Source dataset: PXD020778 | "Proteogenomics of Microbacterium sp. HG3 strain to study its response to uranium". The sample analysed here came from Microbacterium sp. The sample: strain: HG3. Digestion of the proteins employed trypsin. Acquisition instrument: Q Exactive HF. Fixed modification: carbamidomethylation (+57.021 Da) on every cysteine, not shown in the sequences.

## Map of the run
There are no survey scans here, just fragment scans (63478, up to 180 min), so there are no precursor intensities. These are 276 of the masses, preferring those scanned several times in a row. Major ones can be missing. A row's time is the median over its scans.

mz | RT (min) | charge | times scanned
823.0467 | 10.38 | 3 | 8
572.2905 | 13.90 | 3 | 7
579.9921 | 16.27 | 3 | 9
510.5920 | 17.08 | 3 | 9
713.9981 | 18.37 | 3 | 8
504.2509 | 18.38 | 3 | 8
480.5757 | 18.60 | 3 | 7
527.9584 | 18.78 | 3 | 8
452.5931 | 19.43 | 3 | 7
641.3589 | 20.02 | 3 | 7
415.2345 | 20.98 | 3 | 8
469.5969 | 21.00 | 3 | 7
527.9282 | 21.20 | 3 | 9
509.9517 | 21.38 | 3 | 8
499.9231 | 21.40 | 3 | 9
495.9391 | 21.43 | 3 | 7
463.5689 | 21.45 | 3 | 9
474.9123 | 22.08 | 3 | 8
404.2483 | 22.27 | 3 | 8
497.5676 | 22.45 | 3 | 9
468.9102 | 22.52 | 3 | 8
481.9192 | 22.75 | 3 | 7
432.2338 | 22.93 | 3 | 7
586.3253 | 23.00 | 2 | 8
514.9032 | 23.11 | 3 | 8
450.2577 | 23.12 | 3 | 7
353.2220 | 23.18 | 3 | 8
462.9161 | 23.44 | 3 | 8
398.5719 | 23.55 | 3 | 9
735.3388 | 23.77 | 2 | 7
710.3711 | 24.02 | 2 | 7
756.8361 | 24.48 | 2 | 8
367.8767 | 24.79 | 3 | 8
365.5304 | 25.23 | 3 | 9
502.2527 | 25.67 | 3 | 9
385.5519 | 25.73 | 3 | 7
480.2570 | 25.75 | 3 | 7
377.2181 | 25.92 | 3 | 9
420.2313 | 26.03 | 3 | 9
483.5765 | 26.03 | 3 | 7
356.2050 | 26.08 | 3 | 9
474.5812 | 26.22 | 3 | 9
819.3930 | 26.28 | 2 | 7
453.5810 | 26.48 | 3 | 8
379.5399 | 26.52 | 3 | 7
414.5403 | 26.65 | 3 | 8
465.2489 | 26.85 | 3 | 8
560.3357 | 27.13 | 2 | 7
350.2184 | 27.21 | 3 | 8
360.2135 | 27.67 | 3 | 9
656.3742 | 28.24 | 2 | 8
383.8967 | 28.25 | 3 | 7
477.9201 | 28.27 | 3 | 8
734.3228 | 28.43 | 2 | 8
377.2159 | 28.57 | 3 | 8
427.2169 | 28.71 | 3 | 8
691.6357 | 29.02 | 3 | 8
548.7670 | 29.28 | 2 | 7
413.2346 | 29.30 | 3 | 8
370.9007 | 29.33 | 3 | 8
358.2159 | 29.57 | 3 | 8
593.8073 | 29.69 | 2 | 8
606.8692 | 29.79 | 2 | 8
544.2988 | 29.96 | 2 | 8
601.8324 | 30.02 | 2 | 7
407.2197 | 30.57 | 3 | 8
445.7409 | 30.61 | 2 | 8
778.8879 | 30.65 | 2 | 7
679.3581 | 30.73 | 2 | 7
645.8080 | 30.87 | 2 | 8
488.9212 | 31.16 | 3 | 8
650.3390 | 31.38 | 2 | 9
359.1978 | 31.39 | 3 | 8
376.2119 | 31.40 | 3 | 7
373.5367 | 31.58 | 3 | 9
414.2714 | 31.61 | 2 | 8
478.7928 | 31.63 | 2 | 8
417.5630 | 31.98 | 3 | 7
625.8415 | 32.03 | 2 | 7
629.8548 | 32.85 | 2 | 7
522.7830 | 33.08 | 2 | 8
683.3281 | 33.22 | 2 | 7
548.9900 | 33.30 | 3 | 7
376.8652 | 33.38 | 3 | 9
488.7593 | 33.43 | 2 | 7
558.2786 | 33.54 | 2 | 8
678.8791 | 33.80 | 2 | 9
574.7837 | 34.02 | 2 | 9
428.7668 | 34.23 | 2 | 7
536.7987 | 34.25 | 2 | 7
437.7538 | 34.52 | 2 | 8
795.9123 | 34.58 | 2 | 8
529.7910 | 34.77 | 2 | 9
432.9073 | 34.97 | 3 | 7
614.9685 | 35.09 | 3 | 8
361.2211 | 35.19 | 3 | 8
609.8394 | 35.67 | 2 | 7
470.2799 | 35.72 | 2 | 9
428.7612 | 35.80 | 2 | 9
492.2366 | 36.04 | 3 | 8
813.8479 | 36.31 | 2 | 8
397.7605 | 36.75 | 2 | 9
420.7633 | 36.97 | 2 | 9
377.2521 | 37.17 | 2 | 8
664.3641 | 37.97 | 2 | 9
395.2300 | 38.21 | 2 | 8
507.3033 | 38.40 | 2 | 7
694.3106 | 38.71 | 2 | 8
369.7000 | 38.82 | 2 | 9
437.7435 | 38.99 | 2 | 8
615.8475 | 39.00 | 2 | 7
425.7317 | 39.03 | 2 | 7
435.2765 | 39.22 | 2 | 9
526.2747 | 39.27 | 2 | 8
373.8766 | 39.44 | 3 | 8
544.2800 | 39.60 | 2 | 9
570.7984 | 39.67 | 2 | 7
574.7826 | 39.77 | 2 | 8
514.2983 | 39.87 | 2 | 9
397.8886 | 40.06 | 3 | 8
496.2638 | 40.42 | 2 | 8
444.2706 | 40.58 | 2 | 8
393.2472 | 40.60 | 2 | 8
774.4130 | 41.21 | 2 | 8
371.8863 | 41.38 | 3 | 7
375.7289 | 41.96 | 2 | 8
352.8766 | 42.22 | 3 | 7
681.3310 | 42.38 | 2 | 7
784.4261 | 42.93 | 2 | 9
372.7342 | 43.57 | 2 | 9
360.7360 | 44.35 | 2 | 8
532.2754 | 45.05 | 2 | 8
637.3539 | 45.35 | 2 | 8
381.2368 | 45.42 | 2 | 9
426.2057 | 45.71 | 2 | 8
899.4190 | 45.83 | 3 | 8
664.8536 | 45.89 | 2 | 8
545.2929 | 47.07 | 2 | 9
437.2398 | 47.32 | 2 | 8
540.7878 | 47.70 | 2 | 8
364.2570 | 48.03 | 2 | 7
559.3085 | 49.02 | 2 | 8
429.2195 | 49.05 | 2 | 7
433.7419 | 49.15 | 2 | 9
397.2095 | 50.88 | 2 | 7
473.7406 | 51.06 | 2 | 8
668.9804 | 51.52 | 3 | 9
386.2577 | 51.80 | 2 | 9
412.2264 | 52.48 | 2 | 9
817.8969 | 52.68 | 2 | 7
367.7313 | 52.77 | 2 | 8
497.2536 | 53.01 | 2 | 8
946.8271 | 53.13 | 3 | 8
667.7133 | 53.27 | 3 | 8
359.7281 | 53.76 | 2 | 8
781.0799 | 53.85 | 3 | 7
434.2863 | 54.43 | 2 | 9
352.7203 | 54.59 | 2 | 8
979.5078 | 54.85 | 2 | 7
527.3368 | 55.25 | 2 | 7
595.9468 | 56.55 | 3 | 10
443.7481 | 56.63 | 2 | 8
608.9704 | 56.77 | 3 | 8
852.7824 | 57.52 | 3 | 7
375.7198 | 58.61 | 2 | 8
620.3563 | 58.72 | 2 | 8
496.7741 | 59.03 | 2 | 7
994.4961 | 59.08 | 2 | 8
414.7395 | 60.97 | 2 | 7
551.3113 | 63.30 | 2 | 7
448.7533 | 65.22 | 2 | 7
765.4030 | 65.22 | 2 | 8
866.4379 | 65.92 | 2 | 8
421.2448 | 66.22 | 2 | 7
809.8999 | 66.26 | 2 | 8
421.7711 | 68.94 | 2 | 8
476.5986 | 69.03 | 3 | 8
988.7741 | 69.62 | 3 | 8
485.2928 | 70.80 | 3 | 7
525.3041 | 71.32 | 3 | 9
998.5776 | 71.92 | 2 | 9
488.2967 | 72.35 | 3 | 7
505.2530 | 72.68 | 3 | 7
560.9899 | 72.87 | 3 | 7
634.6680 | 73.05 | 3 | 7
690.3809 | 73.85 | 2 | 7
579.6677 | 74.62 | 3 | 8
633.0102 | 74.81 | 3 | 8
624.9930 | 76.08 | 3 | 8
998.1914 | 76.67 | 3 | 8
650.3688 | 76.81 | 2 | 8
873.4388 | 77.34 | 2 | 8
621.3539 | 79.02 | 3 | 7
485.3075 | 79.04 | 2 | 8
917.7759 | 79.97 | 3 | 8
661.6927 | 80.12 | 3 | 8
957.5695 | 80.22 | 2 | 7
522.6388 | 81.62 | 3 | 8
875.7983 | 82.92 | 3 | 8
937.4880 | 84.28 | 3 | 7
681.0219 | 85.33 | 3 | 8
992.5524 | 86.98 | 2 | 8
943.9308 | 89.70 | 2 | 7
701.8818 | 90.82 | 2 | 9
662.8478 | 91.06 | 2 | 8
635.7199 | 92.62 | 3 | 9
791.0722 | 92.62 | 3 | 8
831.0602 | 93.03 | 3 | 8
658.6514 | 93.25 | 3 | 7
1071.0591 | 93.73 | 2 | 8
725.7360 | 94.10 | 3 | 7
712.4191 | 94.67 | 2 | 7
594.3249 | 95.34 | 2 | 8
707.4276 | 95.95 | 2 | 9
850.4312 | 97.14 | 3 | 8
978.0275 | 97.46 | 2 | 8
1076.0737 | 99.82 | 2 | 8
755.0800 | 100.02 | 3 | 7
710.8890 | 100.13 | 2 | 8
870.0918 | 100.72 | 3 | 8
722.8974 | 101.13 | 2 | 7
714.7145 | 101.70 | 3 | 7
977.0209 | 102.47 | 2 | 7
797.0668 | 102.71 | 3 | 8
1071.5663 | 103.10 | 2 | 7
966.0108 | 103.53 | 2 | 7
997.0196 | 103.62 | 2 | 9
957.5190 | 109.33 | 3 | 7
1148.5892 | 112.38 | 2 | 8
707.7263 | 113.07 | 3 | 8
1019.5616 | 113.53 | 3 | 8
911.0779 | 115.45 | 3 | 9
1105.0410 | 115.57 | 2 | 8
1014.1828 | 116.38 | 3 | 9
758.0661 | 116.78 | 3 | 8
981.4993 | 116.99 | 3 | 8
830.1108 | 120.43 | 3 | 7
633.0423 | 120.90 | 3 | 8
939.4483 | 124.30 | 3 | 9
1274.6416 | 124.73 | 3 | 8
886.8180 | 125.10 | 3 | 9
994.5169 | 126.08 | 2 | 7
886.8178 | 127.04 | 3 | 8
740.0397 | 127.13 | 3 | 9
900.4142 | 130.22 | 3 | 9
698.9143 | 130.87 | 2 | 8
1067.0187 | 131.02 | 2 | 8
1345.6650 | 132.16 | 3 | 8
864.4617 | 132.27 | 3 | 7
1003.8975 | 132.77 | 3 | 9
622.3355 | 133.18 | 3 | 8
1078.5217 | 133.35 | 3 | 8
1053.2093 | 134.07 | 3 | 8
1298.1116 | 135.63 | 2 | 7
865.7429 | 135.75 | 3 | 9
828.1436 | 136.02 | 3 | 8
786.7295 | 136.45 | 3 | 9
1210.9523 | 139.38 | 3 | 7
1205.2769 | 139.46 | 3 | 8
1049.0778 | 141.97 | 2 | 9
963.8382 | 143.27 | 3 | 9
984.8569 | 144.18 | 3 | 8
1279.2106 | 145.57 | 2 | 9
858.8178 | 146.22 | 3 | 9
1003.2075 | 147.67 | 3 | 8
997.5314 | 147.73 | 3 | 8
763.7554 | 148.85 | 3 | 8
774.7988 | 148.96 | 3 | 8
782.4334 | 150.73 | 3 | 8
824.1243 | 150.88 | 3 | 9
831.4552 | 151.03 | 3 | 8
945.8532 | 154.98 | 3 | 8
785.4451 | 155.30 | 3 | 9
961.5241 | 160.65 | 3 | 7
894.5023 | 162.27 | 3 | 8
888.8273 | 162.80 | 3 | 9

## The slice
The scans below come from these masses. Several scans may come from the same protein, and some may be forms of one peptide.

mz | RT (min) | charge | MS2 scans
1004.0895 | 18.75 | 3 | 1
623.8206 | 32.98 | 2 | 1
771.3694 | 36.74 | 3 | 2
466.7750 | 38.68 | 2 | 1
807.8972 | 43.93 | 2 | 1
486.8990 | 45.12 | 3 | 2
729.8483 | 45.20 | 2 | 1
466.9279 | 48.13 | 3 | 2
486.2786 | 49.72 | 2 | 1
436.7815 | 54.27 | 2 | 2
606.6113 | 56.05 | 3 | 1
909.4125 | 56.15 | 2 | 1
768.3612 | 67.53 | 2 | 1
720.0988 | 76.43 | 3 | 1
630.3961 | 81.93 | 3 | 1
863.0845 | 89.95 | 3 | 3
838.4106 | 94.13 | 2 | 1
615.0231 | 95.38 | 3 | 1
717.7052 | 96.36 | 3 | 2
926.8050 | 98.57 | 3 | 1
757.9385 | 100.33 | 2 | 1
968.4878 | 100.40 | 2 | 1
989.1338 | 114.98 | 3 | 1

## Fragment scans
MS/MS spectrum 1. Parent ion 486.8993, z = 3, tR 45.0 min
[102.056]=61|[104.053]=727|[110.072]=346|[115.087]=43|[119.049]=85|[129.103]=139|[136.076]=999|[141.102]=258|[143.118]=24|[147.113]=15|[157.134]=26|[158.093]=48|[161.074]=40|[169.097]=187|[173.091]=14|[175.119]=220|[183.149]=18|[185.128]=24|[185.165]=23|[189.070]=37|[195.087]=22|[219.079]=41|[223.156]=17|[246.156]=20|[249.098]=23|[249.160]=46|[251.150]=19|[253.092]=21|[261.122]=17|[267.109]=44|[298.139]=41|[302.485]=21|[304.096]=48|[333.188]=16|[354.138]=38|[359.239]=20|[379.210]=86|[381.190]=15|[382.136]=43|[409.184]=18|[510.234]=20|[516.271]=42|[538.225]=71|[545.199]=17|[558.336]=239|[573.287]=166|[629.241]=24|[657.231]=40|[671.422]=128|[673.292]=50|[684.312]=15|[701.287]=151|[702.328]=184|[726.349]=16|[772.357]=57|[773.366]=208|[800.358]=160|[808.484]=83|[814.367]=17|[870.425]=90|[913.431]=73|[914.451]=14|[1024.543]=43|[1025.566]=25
Ions assigned: y1 175.119 | y2 246.156 | y3 359.239 | y5 558.336 | y6 671.422 | y7 808.484 | b2 189.070 | b3 304.096 | y1-NH3 158.093 | a2 161.074 | int SEH 354.138 | immonium E 102.056 | immonium M 104.053 | immonium H 110.072
Ranked matches:
- MGDMSEHIAQLAR (95%)

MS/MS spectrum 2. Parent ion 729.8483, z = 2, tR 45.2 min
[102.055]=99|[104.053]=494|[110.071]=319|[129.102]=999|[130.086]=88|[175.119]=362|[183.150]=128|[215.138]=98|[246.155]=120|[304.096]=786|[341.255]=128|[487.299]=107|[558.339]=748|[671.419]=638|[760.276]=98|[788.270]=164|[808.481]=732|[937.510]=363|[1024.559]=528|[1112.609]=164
The same neutral mass as scan 1, in a different charge state and at about the same time. Recurring here: scan 1's b3, y1, y2, y5, y6 and y7.
Ions assigned: y1 175.119 | y2 246.155 | y4 487.299 | y5 558.339 | y6 671.419 | y7 808.481 | y8 937.510 | y9 1024.559 | b3 304.096 | b7 788.270 | a7 760.276 | immonium E 102.055 | immonium M 104.053 | immonium H 110.071
Ranked matches:
- MGDMSEHIAQLAR (99%)

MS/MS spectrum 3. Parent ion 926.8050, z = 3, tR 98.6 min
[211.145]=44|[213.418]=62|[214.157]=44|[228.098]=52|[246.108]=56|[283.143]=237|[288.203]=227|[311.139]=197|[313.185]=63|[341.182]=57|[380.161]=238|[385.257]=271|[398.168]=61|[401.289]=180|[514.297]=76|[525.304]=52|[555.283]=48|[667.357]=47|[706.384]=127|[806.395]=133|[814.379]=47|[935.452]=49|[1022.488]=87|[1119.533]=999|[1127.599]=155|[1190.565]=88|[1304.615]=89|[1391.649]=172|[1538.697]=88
Ions assigned: y2 288.203 | y3 385.257 | y4 514.297 | y6 806.395 | y7 935.452 | y8 1022.488 | y9 1119.533 | y10 1190.565 | y11 1304.615 | y12 1391.649 | y13 1538.697 | b3 246.108 | b13 1127.599 | b3-H2O 228.098 | b4-H2O 341.182 | b6-H2O 525.304 | int PL 211.145
Ranked matches:
- TGSLIAAATQGGVIFSNAPSEYEEPLR (99%)

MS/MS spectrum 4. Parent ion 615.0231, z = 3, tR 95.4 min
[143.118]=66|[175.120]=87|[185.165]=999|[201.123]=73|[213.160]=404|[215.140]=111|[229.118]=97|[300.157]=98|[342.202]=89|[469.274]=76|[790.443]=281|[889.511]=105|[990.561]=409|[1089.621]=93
Ions assigned: y1 175.120 | y7 790.443 | y8 889.511 | y9 990.561 | y10 1089.621 | b2 213.160 | b3 342.202 | a2 185.165 | int VT 201.123 | int VE 229.118 | int IAD 300.157
Ranked matches:
- LVEIADLVTVSIDKATR (90%)

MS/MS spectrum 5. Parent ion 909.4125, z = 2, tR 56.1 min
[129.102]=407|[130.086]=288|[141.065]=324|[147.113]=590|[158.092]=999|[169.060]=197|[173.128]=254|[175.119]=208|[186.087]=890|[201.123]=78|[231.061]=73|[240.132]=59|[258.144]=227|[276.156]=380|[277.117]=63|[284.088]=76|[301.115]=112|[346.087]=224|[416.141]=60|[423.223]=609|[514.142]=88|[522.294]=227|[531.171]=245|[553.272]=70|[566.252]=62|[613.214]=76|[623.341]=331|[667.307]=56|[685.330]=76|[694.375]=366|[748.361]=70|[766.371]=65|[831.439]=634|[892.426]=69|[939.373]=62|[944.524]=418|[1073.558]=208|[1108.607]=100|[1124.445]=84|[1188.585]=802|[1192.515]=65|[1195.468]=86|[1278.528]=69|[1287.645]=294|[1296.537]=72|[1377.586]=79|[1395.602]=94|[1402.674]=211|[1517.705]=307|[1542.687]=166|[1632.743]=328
Ions assigned: y1 147.113 | y2 276.156 | y3 423.223 | y4 522.294 | y5 623.341 | y6 694.375 | y7 831.439 | y8 944.524 | y9 1073.558 | y10 1188.585 | y11 1287.645 | y12 1402.674 | y13 1517.705 | y14 1632.743 | b2 186.087 | b3 301.115 | b4 416.141 | b5 531.171 | b10 1124.445 | b11 1195.468 | b12 1296.537 | b13 1395.602 | b14 1542.687 | y1-H2O 129.102 | y1-NH3 130.086 | y2-H2O 258.144 | b2-NH3 169.060 | b3-NH3 284.088 | b5-NH3 514.142 | b6-NH3 613.214 | b12-H2O 1278.528 | b13-H2O 1377.586 | a2 158.092 | int TV-CO 173.128 | int TV 201.123 | int DD 231.061 | int FE 277.117 | int DDD 346.087
Ranked matches:
- NADDDVDELHATVFEK (99%)

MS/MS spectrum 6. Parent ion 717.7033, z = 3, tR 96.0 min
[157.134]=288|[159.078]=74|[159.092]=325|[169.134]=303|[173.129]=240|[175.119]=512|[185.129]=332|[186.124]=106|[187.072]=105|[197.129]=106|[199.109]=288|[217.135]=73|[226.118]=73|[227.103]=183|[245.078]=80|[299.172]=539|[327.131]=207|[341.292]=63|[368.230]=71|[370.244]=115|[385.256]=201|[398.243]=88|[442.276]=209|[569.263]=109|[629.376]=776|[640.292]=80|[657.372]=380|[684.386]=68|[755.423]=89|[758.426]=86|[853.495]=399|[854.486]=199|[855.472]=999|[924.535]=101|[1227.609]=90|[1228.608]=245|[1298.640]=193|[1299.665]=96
Ions assigned: y1 175.119 | y3 385.256 | y5 629.376 | y6 758.426 | y7 855.472 | b2 185.129 | b3 299.172 | b4 398.243 | y3-NH3 368.230 | a2 157.134 | a4 370.244 | int VP-CO 169.134 | int VP 197.129 | int PE-CO 199.109 | int QP 226.118 | int PE 227.103 | int PND 327.131 | int PNDLEA 640.292
Ranked matches:
- ALNVPNDLEAMQPEPFPLR (90%)

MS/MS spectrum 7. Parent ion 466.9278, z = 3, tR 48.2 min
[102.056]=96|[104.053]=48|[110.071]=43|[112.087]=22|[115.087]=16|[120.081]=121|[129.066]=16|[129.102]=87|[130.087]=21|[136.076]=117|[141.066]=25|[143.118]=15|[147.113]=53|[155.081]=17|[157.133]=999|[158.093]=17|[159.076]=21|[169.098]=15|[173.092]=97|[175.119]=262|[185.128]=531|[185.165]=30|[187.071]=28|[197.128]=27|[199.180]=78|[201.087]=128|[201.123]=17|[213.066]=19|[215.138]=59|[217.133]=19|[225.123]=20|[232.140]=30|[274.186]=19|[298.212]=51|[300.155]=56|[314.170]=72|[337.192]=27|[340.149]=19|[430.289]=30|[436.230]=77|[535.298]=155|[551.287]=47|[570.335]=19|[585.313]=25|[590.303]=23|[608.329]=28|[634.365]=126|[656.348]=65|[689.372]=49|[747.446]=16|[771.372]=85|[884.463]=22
Ions assigned: y1 175.119 | y2 274.186 | y3 430.289 | y6²⁺ 337.192 | y10²⁺ 551.287 | b2 185.128 | b3 298.212 | y1-NH3 158.093 | y5-NH3 585.313 | y6-NH3 656.348 | y7-NH3 771.372 | y8-NH3 884.463 | a2 157.133 | int AG 129.066 | int DA-CO 159.076 | int AE-CO 173.092 | int DA 187.071 | int AE 201.087 | int LDA 300.155 | int IAE 314.170 | immonium E 102.056 | immonium R-NH3 112.087
Ranked matches:
- ALIAELDAGDRVR (99%)

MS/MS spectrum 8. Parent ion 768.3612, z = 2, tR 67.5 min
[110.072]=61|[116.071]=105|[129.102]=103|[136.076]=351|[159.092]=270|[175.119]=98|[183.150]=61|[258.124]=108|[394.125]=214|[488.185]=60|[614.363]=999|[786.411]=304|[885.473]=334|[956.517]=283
Ions assigned: y1 175.119 | y6 614.363 | y8 786.411 | y9 885.473 | y10 956.517 | b3 394.125 | int WA 258.124 | immonium Y 136.076 | immonium W 159.092
Ranked matches:
- YDDWAVGDPALASR (90%)

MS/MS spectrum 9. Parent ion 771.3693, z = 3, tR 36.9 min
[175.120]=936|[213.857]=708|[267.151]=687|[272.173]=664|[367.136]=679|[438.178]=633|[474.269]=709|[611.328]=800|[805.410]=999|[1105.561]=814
Ions assigned: y1 175.120 | y4 474.269 | y5 611.328 | y7 805.410 | a2 267.151
Ranked matches:
- FFDDDRLHYNALGHHEVAR (60%)
- other (40%)

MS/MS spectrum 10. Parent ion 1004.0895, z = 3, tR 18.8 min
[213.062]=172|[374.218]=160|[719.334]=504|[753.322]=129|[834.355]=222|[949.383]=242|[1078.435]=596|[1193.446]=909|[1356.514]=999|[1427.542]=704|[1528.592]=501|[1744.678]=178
Ions assigned: y3 374.218 | y6 719.334 | y7 834.355 | y8 949.383 | y9 1078.435 | y10 1193.446 | y11 1356.514 | y12 1427.542 | y13 1528.592 | y15 1744.678 | b7 753.322
Ranked matches:
- TDAGDRHGISGAQSETAYDEDDSEEAQR (90%)

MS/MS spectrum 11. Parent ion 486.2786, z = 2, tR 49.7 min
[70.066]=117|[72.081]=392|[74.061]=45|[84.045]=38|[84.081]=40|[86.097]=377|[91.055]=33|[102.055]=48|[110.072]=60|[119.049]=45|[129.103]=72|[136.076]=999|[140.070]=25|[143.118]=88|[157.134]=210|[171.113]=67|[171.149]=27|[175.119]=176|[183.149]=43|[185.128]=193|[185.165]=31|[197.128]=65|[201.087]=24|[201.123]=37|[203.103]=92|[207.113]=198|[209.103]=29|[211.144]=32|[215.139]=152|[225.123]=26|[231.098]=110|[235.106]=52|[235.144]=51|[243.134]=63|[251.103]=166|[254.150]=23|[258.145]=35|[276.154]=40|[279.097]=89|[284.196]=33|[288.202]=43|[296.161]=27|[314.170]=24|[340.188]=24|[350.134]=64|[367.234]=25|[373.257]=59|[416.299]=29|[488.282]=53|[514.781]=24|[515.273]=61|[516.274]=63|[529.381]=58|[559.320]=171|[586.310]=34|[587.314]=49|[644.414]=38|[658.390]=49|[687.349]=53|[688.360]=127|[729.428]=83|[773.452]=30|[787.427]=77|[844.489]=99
Ions assigned: y1 175.119 | y3 373.257 | y4 488.282 | y5 559.320 | y6 658.390 | y7 729.428 | b2 243.134 | b3 314.170 | b2-H2O 225.123 | b3-H2O 296.161 | a1 102.055 | a2 215.139 | int LAV 284.196 | immonium V 72.081 | immonium E-H2O 84.045 | immonium L/I 86.097
Ranked matches:
- ELAVADVVR (70%)
- EIAVADVVR (30%)
Looks chimeric with: YADYVAEDIKIR, charge 3, m/z 485.92; its peaks: b2 235.106 | y2 288.202 | b3 350.134 | y3 416.299 | y4 529.381 | y5 644.414 | y6 773.452 | y7 844.489

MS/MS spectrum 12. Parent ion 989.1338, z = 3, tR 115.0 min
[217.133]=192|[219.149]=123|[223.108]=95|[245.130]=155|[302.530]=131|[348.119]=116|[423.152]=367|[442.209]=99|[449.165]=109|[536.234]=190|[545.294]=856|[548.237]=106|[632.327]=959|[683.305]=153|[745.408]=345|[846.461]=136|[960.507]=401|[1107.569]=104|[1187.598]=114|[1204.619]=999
Ions assigned: none
Ranked matches: unidentified

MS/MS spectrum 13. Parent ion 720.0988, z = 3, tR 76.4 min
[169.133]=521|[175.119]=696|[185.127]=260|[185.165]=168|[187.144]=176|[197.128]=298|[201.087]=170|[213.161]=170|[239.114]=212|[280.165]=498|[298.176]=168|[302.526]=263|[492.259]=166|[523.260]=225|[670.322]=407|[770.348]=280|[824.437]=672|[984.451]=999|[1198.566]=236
Ions assigned: none
Ranked matches: no confident match

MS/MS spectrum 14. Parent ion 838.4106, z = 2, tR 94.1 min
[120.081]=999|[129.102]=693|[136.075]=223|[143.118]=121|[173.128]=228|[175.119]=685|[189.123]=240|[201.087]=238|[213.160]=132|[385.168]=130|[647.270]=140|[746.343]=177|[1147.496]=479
Ions assigned: y2 189.123 | b2 201.087 | b6 647.270 | b7 746.343 | b11 1147.496
Ranked matches:
- AEVAEM[Oxidation]VSADQVLGAIG (90%)

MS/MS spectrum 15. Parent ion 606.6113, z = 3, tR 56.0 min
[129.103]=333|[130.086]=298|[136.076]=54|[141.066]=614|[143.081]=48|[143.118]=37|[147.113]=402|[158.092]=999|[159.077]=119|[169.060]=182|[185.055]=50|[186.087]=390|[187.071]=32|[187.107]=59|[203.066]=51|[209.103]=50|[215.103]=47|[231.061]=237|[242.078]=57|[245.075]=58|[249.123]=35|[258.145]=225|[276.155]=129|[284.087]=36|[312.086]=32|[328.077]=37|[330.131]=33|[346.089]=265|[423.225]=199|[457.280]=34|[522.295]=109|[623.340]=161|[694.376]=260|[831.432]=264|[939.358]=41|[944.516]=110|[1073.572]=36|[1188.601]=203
The same neutral mass as scan 5, at another charge and at about the same time. The peaks in common include that scan's y3, y4, y5, y6, y7, y8, y9 and y10.
Ions assigned: y1 147.113 | y2 276.155 | y3 423.225 | y4 522.295 | y5 623.340 | y6 694.376 | y7 831.432 | y8 944.516 | y9 1073.572 | y10 1188.601 | b2 186.087 | y1-H2O 129.103 | y1-NH3 130.086 | y2-H2O 258.145 | b2-NH3 169.060 | b3-NH3 284.087 | a2 158.092 | int AD-CO 159.077 | int AD 187.071 | int DV-CO 187.107 | int DD-CO 203.066 | int HA 209.103 | int DV 215.103 | int DD 231.061 | int DE 245.075 | int DDV 330.131 | int DDD 346.089
Ranked matches:
- NADDDVDELHATVFEK (99%)

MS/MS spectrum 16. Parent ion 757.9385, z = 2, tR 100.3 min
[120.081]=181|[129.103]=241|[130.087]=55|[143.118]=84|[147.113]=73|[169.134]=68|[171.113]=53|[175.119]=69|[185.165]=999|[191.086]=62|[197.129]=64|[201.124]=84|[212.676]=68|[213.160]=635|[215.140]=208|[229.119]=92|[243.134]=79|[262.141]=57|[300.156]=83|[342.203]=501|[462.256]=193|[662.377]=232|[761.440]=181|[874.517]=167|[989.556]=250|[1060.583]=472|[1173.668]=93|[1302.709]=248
Relative to scan 4, the neutral mass is about 328.19 Da lighter. The peaks in common include that scan's b2 and b3. Moved by the same mass: that scan's y7 to 462.256 (y4 here), y9 to 662.377 (y6 here), y10 to 761.440 (y7 here).
Ions assigned: y1 147.113 | y2 262.141 | y4 462.256 | y6 662.377 | y7 761.440 | y8 874.517 | y9 989.556 | y10 1060.583 | y11 1173.668 | y12 1302.709 | b2 213.160 | b3 342.203 | y1-H2O 129.103 | y1-NH3 130.087 | a2 185.165 | int VT 201.124 | int EI-CO 215.140 | int VE 229.119 | int EI 243.134 | int IAD 300.156
Ranked matches:
- LVEIADLVTVSIDK (99%)

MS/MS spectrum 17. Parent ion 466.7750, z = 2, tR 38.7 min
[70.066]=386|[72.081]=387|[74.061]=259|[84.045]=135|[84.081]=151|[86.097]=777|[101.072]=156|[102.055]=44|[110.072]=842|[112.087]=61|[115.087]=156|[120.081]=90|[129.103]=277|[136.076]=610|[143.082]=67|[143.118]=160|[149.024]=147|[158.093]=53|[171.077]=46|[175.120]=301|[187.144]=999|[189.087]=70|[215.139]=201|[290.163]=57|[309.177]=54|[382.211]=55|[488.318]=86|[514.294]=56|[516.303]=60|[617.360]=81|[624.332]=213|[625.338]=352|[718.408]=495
Ions assigned: y1 175.120 | y4 488.318 | y5 617.360 | y6 718.408 | b2 215.139 | y1-NH3 158.093 | a1 74.061 | a2 187.144 | immonium V 72.081 | immonium E-H2O 84.045 | immonium L/I 86.097 | immonium E 102.055 | immonium R-NH3 112.087
Ranked matches:
- TLTELTVR (99%)

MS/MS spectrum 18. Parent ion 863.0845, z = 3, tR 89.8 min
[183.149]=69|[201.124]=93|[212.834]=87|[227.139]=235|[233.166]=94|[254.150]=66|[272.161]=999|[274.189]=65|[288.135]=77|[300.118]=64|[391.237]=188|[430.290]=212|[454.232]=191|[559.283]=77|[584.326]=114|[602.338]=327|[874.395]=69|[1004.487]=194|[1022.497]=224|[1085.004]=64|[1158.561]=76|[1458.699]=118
Ions assigned: y2 274.189 | y3 430.290 | y5 602.338 | y9 1022.497 | y20²⁺ 1085.004 | y21²⁺ 1158.561 | b3 272.161 | y5-H2O 584.326 | y9-H2O 1004.487 | y13-NH3 1458.699 | b3-H2O 254.150 | b6-H2O 559.283 | int PLQD 454.232
Ranked matches:
- TGLFGTSETFAPLQDASFDGDRVR (90%)

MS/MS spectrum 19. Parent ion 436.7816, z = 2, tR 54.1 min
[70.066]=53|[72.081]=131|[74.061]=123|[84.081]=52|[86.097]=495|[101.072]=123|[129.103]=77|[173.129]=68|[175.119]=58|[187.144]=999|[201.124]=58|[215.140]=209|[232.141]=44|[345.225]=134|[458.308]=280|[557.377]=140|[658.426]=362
Ions assigned: y1 175.119 | y2 232.141 | y3 345.225 | y4 458.308 | y5 557.377 | y6 658.426 | b2 215.140 | a1 74.061 | a2 187.144 | int TV-CO 173.129 | int TV 201.124 | immonium V 72.081 | immonium L/I 86.097
Ranked matches:
- TLTVLIGR (99%)

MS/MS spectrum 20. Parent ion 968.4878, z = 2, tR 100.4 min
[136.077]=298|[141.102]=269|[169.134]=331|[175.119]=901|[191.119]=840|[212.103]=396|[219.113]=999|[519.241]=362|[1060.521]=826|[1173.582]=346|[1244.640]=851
Ions assigned: y5 519.241 | y10 1060.521 | y12 1244.640 | b2 219.113 | a2 191.119
Ranked matches:
- AFATSDVALAEEVIADDAK (90%)

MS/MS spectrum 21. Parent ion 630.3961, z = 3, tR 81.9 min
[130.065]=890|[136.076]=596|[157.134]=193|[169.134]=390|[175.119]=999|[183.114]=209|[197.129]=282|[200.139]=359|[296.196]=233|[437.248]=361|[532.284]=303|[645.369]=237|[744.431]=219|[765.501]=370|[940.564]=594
Ions assigned: y1 175.119 | y6 532.284 | y7 645.369 | y8 744.431 | y10 940.564 | b7 765.501 | int PV-CO 169.134 | int PV 197.129 | int PVV 296.196
Ranked matches:
- LRTLPLAIAPVVIGTGAAR (90%)

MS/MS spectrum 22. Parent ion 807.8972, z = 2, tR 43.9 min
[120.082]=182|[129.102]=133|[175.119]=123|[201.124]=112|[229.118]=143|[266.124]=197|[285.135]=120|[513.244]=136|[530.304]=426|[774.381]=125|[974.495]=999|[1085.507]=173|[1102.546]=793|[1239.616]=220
Ions assigned: y1 175.119 | y4 530.304 | y6 774.381 | y8 974.495 | y9 1102.546 | y10 1239.616 | b2 229.118 | b4 513.244 | b9 1085.507 | a2 201.124 | int HQ 266.124 | int FH 285.135 | immonium F 120.082
Ranked matches:
- EVFHQSLEDLQNR (99%)

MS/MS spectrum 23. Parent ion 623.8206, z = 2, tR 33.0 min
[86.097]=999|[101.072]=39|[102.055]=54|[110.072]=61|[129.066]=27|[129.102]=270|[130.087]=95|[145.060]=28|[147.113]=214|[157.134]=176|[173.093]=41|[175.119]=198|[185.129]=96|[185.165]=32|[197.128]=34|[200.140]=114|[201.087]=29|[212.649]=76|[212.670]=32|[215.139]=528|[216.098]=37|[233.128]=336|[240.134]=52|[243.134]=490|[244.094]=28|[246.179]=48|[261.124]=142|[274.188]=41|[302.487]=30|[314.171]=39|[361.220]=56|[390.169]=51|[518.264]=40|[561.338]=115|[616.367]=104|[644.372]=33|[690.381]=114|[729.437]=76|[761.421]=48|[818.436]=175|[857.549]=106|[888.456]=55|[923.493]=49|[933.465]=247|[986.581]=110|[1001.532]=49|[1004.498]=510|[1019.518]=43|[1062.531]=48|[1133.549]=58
Ions assigned: y1 175.119 | y6 818.436 | y7 933.465 | y8 1062.531 | y9 1133.549 | b2 185.129 | b3 314.171 | a2 157.134 | immonium L/I 86.097 | immonium E 102.055
Ranked matches:
- LAEDRREAMR (99%)

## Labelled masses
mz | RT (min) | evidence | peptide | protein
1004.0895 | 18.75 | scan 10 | TDAGDRHGISGAQSETAYDEDDSEEAQR | -
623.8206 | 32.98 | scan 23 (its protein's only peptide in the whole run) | LAEDRREAMR | SSD domain-containing protein (A0A2T7WCJ6) (rests on one peptide)
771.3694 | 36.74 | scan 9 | FFDDDRLHYNALGHHEVAR (uncertain) | SGNH/GDSL hydrolase family protein (A0AAD3ZZT0), if the peptide is right
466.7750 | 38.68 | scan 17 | TLTELTVR | anmK
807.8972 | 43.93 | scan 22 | EVFHQSLEDLQNR | Phosphate-specific transport system accessory protein PhoU (A0A4Y4B596)
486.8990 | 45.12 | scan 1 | MGDMSEHIAQLAR | Phosphate-specific transport system accessory protein PhoU (A0A4Y4B596)
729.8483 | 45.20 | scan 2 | MGDMSEHIAQLAR | Phosphate-specific transport system accessory protein PhoU (A0A4Y4B596)
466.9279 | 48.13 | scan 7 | ALIAELDAGDRVR | -
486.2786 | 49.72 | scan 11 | ELAVADVVR (I or L uncertain) | anmK
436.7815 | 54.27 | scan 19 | TLTVLIGR | menA
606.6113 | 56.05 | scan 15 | NADDDVDELHATVFEK | Phosphate-specific transport system accessory protein PhoU (A0A4Y4B596)
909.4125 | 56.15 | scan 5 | NADDDVDELHATVFEK | Phosphate-specific transport system accessory protein PhoU (A0A4Y4B596)
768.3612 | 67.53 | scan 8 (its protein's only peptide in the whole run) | YDDWAVGDPALASR | Metalloregulator ArsR/SmtB family transcription factor (A0AAJ5VBU0) (rests on one peptide)
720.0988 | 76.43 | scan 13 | unassigned | -
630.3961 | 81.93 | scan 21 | LRTLPLAIAPVVIGTGAAR | menA
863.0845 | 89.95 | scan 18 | TGLFGTSETFAPLQDASFDGDRVR | -
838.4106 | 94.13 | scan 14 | AEVAEM[Oxidation]VSADQVLGAIG | -
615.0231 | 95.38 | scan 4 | LVEIADLVTVSIDKATR | Phosphate-specific transport system accessory protein PhoU (A0A4Y4B596)
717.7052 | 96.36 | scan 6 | ALNVPNDLEAMQPEPFPLR | SGNH/GDSL hydrolase family protein (A0AAD3ZZT0)
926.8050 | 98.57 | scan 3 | TGSLIAAATQGGVIFSNAPSEYEEPLR | -
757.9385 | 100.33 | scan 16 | LVEIADLVTVSIDK | Phosphate-specific transport system accessory protein PhoU (A0A4Y4B596)
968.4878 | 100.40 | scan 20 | AFATSDVALAEEVIADDAK | Phosphate-specific transport system accessory protein PhoU (A0A4Y4B596)
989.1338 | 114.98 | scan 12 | unassigned | -

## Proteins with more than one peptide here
- Scans 1, 2, 4, 5, 15, 16, 20 and 22: 6 peptides of Phosphate-specific transport system accessory protein PhoU (MLI01_05350, A0A4Y4B596, Microbacterium maritypicum). These scans cover residues 7-55, 97-109 and 156-171 of its 240 residues.
- Scans 11 and 17: 2 peptides of Anhydro-N-acetylmuramic acid kinase (anmK, A0AAJ6AQ30, Microbacterium maritypicum). These scans cover residues 266-282 of its 396 residues.
- Scans 19 and 21: 2 peptides of 1,4-dihydroxy-2-naphthoate octaprenyltransferase (menA, A0AAD3X4S1, Microbacterium maritypicum). These scans cover residues 56-74 and 248-255 of its 333 residues.